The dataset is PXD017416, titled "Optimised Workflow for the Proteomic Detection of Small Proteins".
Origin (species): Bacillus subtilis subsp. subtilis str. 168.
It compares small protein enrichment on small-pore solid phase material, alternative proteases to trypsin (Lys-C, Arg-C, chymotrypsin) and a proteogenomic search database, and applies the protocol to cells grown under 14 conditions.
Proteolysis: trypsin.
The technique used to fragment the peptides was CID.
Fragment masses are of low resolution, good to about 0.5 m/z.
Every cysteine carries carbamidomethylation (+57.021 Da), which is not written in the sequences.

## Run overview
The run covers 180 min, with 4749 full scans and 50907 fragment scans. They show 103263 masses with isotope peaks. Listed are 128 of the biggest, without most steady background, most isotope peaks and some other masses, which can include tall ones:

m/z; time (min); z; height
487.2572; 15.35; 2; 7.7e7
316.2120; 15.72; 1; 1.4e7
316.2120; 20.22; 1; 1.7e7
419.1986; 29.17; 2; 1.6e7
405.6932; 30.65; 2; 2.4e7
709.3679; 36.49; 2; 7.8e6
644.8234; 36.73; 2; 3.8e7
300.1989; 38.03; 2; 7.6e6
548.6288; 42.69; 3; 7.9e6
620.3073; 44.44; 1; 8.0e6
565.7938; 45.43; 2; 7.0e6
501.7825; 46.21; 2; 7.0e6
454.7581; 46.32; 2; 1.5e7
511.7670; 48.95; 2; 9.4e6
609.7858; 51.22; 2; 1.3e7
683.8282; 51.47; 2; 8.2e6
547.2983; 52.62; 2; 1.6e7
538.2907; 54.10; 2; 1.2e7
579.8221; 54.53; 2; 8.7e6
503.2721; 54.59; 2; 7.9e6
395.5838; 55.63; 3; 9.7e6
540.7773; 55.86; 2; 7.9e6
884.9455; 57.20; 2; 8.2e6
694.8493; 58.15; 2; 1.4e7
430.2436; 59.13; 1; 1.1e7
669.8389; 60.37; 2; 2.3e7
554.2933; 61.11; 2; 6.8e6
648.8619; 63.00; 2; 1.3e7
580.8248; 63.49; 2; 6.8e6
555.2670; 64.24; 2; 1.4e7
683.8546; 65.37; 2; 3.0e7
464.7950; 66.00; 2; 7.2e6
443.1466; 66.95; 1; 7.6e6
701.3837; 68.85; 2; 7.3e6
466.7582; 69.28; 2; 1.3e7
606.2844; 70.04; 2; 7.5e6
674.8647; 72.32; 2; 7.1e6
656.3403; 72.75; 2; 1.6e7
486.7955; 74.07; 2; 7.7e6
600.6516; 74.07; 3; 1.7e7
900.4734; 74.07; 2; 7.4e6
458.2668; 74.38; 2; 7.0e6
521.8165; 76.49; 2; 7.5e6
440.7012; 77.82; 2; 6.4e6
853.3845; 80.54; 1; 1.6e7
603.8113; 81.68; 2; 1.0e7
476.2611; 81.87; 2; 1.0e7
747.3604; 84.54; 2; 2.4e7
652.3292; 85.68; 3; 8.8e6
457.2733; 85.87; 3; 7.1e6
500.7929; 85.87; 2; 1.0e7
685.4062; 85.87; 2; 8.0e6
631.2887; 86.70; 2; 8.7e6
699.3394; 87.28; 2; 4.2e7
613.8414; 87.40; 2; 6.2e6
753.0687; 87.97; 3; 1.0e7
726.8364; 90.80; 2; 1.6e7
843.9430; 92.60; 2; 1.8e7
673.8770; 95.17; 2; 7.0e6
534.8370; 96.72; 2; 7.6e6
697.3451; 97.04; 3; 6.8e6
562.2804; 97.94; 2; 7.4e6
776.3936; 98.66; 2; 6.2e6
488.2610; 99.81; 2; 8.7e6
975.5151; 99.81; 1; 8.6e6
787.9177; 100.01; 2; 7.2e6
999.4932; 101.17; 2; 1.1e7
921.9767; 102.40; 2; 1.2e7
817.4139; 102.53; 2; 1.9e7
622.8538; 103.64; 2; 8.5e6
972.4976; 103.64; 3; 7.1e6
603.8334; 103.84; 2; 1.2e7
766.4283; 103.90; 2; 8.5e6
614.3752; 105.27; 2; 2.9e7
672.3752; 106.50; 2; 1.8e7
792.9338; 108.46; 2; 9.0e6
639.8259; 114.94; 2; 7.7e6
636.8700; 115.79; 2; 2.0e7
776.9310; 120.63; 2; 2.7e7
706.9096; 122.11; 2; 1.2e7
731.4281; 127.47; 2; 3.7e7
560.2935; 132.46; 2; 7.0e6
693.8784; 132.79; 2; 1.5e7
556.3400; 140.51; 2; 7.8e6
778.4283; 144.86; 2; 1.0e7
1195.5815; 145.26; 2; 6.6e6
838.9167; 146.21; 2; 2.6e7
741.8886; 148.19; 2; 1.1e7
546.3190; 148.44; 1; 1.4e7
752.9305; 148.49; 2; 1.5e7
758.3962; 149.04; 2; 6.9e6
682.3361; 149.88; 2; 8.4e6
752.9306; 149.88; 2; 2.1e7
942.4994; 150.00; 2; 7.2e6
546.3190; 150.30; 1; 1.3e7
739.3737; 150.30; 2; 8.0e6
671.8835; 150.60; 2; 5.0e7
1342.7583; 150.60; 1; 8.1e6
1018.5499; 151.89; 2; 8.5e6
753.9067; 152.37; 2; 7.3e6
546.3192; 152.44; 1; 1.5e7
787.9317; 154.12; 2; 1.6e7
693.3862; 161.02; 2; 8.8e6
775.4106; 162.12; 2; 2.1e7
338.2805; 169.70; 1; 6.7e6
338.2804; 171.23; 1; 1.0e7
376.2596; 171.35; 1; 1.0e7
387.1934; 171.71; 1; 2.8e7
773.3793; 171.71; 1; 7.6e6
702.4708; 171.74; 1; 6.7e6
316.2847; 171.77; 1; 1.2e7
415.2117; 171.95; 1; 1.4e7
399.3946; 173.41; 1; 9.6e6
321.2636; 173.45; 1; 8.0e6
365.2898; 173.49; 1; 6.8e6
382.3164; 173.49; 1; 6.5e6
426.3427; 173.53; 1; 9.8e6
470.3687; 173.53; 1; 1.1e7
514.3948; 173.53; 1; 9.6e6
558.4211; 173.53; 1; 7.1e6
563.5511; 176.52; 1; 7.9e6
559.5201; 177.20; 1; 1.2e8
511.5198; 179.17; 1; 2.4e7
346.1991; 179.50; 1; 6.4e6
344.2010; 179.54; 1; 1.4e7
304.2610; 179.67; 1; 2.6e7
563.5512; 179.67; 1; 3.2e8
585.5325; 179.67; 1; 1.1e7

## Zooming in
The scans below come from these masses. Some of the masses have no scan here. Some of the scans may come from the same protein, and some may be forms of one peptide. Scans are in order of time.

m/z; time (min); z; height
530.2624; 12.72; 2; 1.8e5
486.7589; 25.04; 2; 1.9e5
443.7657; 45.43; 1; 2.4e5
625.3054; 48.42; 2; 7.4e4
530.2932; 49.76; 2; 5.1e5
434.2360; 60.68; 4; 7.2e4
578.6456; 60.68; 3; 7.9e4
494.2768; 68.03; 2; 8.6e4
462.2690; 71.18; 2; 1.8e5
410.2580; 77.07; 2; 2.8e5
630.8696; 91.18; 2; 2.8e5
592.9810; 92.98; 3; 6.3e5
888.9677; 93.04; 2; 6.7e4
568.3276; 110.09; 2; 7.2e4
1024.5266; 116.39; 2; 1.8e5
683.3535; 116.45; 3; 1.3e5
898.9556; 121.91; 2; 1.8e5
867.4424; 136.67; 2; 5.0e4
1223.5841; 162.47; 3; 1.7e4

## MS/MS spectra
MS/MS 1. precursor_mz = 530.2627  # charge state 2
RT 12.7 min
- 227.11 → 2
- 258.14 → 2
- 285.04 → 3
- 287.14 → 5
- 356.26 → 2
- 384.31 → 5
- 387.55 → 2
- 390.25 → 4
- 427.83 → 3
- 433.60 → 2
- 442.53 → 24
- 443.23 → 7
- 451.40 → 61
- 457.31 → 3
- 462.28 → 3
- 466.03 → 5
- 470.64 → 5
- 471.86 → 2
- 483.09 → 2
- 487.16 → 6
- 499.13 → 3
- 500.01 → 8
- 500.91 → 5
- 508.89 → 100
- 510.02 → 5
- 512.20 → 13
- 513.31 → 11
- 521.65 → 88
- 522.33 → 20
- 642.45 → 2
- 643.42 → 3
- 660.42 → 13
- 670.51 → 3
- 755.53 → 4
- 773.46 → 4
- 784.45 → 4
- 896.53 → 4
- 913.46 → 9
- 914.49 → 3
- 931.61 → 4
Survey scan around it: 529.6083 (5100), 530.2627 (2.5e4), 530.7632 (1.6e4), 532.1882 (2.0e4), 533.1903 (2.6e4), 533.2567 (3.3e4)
Putative peptide: (+43.01)-DQINRGGEK (85%)
Protein: 2,3-dihydroxybenzoate-AMP ligase (dhbE, P40871)
What each peak is: 258.14 y2-18; 287.14 b2; 390.25 y4; 442.53 y8-18^2+; 451.40 y8^2+; 521.65 parent-18^2+; 643.42 y6-17; 660.42 y6; 670.51 b5; 755.53 y7-18; 773.46 y7; 784.45 b7; 896.53 b8-17; 913.46 b8; 914.49 b8 iso1

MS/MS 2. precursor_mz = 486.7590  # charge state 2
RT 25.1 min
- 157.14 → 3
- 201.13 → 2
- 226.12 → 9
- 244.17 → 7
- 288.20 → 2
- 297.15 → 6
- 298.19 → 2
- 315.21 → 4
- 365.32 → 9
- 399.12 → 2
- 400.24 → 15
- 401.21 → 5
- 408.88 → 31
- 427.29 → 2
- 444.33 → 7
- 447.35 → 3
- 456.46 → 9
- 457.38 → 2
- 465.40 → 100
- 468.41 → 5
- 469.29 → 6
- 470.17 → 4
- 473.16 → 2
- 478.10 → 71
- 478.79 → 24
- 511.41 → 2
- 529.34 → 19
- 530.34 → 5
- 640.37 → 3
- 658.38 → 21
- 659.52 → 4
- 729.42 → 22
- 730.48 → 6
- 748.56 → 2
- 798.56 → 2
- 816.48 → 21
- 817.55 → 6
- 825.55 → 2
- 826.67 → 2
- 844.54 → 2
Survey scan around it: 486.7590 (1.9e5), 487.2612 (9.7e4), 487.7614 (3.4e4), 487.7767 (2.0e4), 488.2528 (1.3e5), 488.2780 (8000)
Putative peptide: SLNEERPK (99%)
Protein: Aspartate phosphatase (P5658_18630, A0AC61Z2G0)
What each peak is: 201.13 b2; 226.12 y2-18; 244.17 y2; 297.15 b3-18; 315.21 b3; 365.32 b6^2+; 400.24 y3; 401.21 y3 iso1; 444.33 b4; 478.10 parent-18^2+; 529.34 y4; 530.34 y4 iso1; 640.37 y5-18; 658.38 y5; 659.52 y5 iso1; 729.42 b6; 730.48 b6 iso1

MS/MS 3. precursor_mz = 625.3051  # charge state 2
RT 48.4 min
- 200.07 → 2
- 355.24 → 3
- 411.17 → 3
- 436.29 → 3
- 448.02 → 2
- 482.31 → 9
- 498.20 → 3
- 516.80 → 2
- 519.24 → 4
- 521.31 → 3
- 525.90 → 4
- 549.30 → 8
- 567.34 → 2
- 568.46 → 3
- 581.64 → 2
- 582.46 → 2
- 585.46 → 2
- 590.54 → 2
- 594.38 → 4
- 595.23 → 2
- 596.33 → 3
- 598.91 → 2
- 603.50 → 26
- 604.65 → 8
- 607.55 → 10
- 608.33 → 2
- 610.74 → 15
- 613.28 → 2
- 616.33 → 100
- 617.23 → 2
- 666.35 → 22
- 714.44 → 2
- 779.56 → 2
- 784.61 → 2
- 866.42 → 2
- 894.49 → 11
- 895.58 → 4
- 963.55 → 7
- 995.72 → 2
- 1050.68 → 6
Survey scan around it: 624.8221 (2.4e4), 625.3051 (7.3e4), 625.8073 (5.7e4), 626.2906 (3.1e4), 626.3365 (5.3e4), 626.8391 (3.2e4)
Putative peptide: QASPSIFEENK (99%)
Protein: Acetoin utilization protein AcuB (acuB, P39066)
What each peak is: 482.31 y8^2+; 519.24 y4; 525.90 y9^2+; 567.34 b6-17; 616.33 parent-18^2+; 666.35 y5; 714.44 b7-17; 963.55 y8; 1050.68 y9

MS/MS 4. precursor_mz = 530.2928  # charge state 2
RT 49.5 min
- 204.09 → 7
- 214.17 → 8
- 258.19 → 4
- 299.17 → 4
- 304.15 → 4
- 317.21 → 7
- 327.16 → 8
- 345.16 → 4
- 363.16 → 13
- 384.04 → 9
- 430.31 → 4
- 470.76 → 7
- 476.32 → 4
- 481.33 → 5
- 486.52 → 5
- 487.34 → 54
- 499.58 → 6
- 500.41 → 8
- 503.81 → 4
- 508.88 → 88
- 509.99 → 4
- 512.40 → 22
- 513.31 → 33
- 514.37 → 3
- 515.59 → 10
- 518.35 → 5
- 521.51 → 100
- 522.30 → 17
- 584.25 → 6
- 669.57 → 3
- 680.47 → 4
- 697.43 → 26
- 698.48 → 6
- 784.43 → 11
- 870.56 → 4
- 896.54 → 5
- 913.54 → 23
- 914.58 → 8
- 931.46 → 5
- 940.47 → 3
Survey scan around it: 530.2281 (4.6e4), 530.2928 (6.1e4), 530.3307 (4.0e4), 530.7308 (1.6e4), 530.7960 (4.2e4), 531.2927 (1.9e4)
Putative peptide: (+43.01)-ALREAISEK (80%)
Protein: 2,3-dihydroxybenzoate-AMP ligase (dhbE, P40871), if the peptide is right
What each peak is: 258.19 y2-18; 345.16 y3-18; 363.16 y3; 476.32 y4; 513.31 b4; 514.37 b4 iso1; 521.51 parent-18^2+; 584.25 b5; 680.47 b6-17; 697.43 b6; 698.48 b6 iso1; 784.43 b7; 896.54 b8-17; 913.54 b8; 914.58 b8 iso1

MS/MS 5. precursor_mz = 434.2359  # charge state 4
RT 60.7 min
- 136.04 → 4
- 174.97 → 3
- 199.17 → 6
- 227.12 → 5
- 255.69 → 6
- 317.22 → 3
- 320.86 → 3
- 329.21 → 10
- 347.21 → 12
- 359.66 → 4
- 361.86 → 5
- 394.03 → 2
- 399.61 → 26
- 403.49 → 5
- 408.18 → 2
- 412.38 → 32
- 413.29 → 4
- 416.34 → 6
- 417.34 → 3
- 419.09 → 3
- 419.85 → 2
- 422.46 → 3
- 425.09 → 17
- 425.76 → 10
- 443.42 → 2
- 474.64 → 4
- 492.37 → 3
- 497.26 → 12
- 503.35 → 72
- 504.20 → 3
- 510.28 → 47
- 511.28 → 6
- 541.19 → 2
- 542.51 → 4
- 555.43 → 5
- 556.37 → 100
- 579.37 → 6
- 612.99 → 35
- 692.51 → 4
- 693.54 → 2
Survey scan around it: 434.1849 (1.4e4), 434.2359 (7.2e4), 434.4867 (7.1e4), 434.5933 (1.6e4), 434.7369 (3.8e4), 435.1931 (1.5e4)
Putative peptide: LIPRTHDDYIYSLK (99%)
Protein: 2,3-dihydroxybenzoate-AMP ligase (dhbE, P40871)
What each peak is: 136.04 immonium Y; 199.17 a2; 227.12 b2; 329.21 y3-18; 347.21 y3; 497.26 y12-18^3+; 503.35 y12^3+; 510.28 y4; 511.28 y4 iso1; 556.37 b9^2+; 612.99 b10^2+

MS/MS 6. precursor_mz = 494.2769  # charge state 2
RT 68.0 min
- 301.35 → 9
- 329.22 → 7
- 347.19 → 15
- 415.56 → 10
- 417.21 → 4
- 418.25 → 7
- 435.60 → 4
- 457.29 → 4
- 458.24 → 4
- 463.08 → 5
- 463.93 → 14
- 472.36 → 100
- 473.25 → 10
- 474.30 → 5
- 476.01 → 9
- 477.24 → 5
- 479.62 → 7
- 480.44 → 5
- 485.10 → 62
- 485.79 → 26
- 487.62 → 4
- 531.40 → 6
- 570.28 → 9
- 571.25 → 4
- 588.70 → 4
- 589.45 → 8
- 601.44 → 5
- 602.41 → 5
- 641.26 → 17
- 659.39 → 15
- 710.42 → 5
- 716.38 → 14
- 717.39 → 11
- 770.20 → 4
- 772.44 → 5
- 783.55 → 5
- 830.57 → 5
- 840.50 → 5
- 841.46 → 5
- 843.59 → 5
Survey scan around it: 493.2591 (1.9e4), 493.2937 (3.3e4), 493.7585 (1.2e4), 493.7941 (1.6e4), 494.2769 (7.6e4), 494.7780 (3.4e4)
Putative peptide: (+43.01)-TAIQIAEAK (90%)
Protein: Probable L-serine dehydratase, beta chain (sdaAB, O34635)
What each peak is: 301.35 a3; 347.19 y3; 418.25 y4; 457.29 b4; 485.10 parent-18^2+; 531.40 y5; 570.28 b5; 641.26 b6; 659.39 y6; 772.44 y7; 841.46 b8; 843.59 y8

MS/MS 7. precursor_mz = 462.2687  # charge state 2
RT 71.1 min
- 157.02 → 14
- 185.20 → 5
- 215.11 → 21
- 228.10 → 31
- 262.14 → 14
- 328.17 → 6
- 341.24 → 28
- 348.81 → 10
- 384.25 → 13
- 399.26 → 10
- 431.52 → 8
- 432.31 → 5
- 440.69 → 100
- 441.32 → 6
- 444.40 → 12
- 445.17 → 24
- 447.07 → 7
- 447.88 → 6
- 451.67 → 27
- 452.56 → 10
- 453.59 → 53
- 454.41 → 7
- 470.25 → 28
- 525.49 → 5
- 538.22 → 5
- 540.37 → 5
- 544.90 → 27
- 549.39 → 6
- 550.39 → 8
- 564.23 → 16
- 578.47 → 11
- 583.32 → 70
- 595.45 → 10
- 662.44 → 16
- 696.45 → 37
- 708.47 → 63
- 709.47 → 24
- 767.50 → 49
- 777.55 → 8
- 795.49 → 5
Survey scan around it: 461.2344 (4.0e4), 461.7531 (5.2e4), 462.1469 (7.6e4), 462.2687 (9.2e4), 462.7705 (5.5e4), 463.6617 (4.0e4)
Putative peptide: (+43.01)-IALIAHDK (85%)
Protein: Methylglyoxal synthase (mgsA, P42980)
What each peak is: 157.02 b1; 228.10 b2; 262.14 y2; 341.24 b3; 348.81 y6^2+; 384.25 y7^2+; 399.26 y3; 453.59 parent-18^2+; 470.25 y4; 525.49 b5; 583.32 y5; 662.44 b6; 696.45 y6; 767.50 y7; 777.55 b7

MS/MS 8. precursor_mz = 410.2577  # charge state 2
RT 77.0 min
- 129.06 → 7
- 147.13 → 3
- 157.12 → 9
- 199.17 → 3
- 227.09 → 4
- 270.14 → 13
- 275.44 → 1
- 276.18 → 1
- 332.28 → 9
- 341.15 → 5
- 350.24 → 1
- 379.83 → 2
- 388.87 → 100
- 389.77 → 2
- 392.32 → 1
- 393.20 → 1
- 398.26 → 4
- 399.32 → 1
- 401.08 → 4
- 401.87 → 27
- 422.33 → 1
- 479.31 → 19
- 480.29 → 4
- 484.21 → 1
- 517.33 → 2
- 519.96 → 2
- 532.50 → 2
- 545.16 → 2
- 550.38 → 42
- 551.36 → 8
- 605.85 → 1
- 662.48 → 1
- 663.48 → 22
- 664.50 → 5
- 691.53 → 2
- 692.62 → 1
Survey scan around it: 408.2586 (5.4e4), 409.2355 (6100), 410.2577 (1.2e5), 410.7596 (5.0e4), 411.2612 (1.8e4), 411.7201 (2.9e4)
Putative peptide: (+43.01)-LLAGFKK (85%)
Protein: 2,3-dihydroxybenzoate-AMP ligase (dhbE, P40871)
What each peak is: 147.13 y1; 157.12 b1; 270.14 b2; 332.28 y6^2+; 341.15 b3; 398.26 b4; 399.32 b4 iso1; 422.33 y3; 479.31 y4; 480.29 y4 iso1; 550.38 y5; 551.36 y5 iso1; 663.48 y6; 664.50 y6 iso1

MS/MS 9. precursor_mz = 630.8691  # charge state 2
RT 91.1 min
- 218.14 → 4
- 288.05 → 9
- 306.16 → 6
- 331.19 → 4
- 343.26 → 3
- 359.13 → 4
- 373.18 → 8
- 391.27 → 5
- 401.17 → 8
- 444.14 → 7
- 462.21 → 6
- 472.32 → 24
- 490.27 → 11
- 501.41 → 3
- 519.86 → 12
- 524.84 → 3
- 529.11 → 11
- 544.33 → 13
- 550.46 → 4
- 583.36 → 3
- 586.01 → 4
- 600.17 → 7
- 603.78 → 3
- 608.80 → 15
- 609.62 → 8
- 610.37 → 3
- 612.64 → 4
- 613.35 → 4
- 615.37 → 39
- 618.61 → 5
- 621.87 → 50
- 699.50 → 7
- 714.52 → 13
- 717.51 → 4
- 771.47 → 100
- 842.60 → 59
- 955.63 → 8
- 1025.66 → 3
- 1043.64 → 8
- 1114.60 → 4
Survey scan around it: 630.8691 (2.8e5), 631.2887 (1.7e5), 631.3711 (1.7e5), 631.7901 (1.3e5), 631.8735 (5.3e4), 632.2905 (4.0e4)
Putative peptide: FGTIAGVANVLAK (99%)
Protein: Probable L-serine dehydratase, beta chain (sdaAB, O34635)
What each peak is: 218.14 y2; 288.05 b3-18; 306.16 b3; 331.19 y3; 391.27 a4; 401.17 b4-18; 462.21 a5; 472.32 b5-18; 490.27 b5; 519.86 y11-18^2+; 529.11 y11^2+; 544.33 y5; 615.37 y6; 621.87 parent-18^2+; 699.50 b8-18; 714.52 y7; 717.51 b8; 771.47 y8; 842.60 y9; 955.63 y10; 1025.66 b11-18; 1043.64 b11; 1114.60 b12

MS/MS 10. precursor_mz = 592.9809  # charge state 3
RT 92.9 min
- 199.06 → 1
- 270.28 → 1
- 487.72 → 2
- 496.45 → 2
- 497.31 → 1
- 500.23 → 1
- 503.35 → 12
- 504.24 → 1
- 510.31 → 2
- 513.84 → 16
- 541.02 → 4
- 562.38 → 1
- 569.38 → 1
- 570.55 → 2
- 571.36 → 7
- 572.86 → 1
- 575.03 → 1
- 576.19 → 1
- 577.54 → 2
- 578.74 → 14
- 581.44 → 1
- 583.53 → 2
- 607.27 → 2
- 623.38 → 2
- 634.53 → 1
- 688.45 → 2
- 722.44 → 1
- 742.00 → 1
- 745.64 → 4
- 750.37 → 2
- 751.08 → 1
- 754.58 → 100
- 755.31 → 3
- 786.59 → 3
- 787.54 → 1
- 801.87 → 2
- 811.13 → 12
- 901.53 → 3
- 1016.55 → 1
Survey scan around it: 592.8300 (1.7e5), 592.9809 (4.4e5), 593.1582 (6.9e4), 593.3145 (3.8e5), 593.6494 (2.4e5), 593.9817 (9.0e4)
Putative peptide: (+43.01)-LIPRTHDDYIYSLK (85%)
Protein: 2,3-dihydroxybenzoate-AMP ligase (dhbE, P40871)
What each peak is: 503.35 y12^3+; 510.31 y4; 541.02 y13^3+; 577.54 y9^2+; 745.64 y12-18^2+; 750.37 b12-18^2+; 754.58 y12^2+; 786.59 y6; 787.54 y6 iso1; 811.13 y13^2+; 901.53 y7

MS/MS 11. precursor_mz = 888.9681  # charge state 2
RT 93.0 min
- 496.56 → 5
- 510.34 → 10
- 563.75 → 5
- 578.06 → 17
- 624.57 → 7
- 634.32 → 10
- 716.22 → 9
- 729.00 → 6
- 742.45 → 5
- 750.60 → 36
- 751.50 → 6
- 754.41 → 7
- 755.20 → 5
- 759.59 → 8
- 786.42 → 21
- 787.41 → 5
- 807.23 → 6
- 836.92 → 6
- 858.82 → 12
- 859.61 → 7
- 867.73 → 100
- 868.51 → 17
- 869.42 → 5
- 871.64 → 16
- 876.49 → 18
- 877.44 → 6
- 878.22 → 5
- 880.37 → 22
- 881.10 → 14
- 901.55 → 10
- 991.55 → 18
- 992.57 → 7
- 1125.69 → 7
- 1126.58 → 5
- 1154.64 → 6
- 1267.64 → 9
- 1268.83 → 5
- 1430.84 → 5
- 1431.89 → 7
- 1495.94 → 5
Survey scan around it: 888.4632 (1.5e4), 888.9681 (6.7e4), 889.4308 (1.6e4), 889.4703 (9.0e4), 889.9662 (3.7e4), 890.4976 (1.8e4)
The same neutral mass as scan 10, in a different charge state and at about the same time. Recurring here: scan 10's y4, y6, y7 and y12^2+.
Putative peptide: (+43.01)-LIPRTHDDYIYSLK (80%)
Protein: 2,3-dihydroxybenzoate-AMP ligase (dhbE, P40871), if the peptide is right
What each peak is: 510.34 y4; 578.06 b9^2+; 624.57 b5; 634.32 b10^2+; 716.22 b11^2+; 750.60 b12-18^2+; 754.41 y12^2+; 786.42 y6; 787.41 y6 iso1; 876.49 b7; 877.44 b7 iso1; 901.55 y7; 991.55 b8; 992.57 b8 iso1; 1154.64 b9; 1267.64 b10; 1268.83 b10 iso1; 1430.84 b11

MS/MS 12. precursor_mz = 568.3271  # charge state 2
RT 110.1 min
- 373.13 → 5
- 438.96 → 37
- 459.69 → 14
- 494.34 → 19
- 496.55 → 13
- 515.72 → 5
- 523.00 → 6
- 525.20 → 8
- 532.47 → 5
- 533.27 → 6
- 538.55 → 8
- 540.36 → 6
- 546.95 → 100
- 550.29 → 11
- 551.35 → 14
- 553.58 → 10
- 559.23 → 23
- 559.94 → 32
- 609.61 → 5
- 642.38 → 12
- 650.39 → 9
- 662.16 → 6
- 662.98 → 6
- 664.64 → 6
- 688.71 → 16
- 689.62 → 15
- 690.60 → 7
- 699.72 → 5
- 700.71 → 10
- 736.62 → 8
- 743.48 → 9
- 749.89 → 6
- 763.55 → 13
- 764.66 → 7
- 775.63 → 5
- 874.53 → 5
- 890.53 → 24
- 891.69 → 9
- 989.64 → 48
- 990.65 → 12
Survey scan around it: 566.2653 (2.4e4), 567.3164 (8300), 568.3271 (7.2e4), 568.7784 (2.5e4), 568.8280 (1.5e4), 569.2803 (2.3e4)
Putative peptide: (+43.01)-TDLLRTFVK (90%)
Protein: Acetoin utilization protein AcuB (acuB, P39066)
What each peak is: 373.13 b3; 438.96 y7^2+; 494.34 y4; 496.55 y8^2+; 559.23 parent-18^2+; 642.38 b5; 650.39 y5; 743.48 b6; 763.55 y6; 764.66 y6 iso1; 890.53 b7; 891.69 b7 iso1; 989.64 b8; 990.65 b8 iso1

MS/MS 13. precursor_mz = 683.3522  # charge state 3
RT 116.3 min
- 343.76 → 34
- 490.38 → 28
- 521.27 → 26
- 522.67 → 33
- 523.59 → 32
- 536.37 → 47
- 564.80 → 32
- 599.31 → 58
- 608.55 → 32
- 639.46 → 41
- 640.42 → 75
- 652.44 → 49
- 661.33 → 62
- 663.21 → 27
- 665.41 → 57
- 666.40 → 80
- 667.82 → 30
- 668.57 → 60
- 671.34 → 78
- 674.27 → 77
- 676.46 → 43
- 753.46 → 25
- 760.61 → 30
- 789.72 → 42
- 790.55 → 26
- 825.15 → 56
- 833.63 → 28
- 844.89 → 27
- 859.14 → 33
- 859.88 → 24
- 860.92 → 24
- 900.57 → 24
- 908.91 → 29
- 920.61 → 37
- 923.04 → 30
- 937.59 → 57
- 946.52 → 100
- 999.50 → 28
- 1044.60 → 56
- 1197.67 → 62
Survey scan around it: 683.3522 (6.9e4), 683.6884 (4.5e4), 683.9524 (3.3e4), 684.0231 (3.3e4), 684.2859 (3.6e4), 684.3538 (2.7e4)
Putative peptide: (+43.01)-IPDRVEFVESFPQTGVGK (85%)
Protein: 2,3-dihydroxybenzoate-AMP ligase (dhbE, P40871)
What each peak is: 343.76 y7^2+; 564.80 b9^2+; 599.31 y16^3+ or b10-18^2+; 608.55 b10^2+; 753.46 b6; 833.63 y8; 844.89 b14^2+; 900.57 b7; 920.61 y9; 923.04 b16^2+; 946.52 y17^2+; 999.50 b8

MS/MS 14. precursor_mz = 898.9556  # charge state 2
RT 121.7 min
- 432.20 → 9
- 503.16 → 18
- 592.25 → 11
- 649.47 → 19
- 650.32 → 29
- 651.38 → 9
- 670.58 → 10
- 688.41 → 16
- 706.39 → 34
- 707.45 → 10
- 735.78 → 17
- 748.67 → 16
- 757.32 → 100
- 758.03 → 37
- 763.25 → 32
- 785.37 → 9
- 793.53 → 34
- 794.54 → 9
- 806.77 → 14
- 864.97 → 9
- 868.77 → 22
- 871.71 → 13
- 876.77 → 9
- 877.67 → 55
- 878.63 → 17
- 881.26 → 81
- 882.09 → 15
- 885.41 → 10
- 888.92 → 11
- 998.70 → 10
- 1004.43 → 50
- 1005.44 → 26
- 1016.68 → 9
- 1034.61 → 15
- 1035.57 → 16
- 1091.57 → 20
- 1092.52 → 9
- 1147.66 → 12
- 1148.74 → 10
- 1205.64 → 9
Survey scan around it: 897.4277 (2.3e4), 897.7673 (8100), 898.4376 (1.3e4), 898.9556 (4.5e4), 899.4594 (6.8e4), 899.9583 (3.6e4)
Putative peptide: (+43.01)-SSDVAFLQLSGGSTGLSK (40%)
Protein: 2,3-dihydroxybenzoate-AMP ligase (dhbE, P40871), if the peptide is right
What each peak is: 432.20 b4; 503.16 b5; 592.25 y6; 649.47 y7; 650.32 b6; 651.38 b6 iso1; 688.41 y8-18; 706.39 y8; 707.45 y8 iso1; 763.25 b7; 793.53 y9; 794.54 y9 iso1; 1004.43 b9; 1005.44 b9 iso1; 1034.61 y11; 1091.57 b10; 1092.52 b10 iso1; 1147.66 y12; 1148.74 y12 iso1; 1205.64 b12

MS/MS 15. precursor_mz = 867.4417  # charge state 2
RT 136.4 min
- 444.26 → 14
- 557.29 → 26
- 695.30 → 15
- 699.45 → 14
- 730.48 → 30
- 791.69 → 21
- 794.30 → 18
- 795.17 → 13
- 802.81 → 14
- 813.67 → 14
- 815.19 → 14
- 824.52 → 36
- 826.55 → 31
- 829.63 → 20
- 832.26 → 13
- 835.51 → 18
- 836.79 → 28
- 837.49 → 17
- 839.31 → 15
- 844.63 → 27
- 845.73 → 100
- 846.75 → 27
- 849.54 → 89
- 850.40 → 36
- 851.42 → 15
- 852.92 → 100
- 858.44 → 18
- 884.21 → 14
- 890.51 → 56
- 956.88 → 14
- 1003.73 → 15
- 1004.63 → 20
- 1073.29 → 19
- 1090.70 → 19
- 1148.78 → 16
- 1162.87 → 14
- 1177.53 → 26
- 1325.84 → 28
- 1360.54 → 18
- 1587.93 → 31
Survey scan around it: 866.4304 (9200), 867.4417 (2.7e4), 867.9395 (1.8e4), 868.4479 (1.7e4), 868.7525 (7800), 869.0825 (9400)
Putative peptide: (+43.01)-SLAEISSLCQDLQVK (85%)
Protein: Acetoin utilization protein AcuB (acuB, P39066)
What each peak is: 444.26 b4; 557.29 b5; 730.48 y6; 802.81 y14^2+; 826.55 b8-18; 844.63 b8; 858.44 parent-18^2+; 890.51 y7; 1003.73 y8; 1004.63 b9; 1090.70 y9; 1177.53 y10; 1360.54 b12; 1587.93 b14

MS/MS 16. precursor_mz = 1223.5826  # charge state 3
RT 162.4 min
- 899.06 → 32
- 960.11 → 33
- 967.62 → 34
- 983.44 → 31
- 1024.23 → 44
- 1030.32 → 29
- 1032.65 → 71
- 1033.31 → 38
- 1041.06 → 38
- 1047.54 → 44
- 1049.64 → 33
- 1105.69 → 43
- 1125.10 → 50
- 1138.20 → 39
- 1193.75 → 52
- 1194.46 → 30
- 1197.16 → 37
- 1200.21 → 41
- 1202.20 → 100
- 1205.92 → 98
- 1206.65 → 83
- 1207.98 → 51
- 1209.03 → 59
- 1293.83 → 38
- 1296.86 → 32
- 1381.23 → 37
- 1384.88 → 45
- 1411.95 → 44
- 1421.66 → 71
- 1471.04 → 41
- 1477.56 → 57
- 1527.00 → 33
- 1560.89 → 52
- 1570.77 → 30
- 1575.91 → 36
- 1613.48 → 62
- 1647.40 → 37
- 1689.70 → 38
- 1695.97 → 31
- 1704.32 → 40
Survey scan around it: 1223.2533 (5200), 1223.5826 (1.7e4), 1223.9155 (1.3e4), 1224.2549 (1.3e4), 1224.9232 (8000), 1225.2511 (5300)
Putative peptide: none found

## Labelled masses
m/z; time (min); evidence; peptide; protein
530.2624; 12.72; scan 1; (+43.01)-DQINRGGEK; dhbE
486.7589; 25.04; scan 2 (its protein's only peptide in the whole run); SLNEERPK; Aspartate phosphatase (A0AC61Z2G0) (rests on one peptide)
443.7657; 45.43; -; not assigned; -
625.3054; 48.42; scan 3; QASPSIFEENK; acuB
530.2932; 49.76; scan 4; (+43.01)-ALREAISEK (uncertain); dhbE, if the peptide is right
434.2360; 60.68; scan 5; LIPRTHDDYIYSLK; dhbE
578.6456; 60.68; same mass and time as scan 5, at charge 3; LIPRTHDDYIYSLK; dhbE
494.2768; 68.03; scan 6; (+43.01)-TAIQIAEAK; sdaAB
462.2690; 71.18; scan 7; (+43.01)-IALIAHDK; mgsA
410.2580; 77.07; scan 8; (+43.01)-LLAGFKK; dhbE
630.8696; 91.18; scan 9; FGTIAGVANVLAK; sdaAB
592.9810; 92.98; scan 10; (+43.01)-LIPRTHDDYIYSLK; dhbE
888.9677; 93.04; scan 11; (+43.01)-LIPRTHDDYIYSLK (uncertain); dhbE, if the peptide is right
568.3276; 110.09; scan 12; (+43.01)-TDLLRTFVK; acuB
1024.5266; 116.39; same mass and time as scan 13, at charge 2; (+43.01)-IPDRVEFVESFPQTGVGK; dhbE
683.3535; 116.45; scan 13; (+43.01)-IPDRVEFVESFPQTGVGK; dhbE
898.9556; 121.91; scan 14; (+43.01)-SSDVAFLQLSGGSTGLSK (only a guess); dhbE, if the peptide is right
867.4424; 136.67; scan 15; (+43.01)-SLAEISSLCQDLQVK; acuB
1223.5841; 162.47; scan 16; not assigned; -

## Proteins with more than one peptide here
- Scans 1, 5, 8, 10 and 13: 4 peptides of 2,3-dihydroxybenzoate-AMP ligase (dhbE, P40871). These scans cover residues 199-212, 431-439, 502-519 and 533-539 of its 539 residues. Scans 4, 11 and 14 may belong here too.
- Scans 3, 12 and 15: 3 peptides of Acetoin utilization protein AcuB (acuB, P39066). These scans cover residues 55-65, 121-129 and 150-164 of its 214 residues.
- Scans 6 and 9: 2 peptides of Probable L-serine dehydratase, beta chain (sdaAB, O34635). These scans cover residues 80-88 and 157-169 of its 220 residues.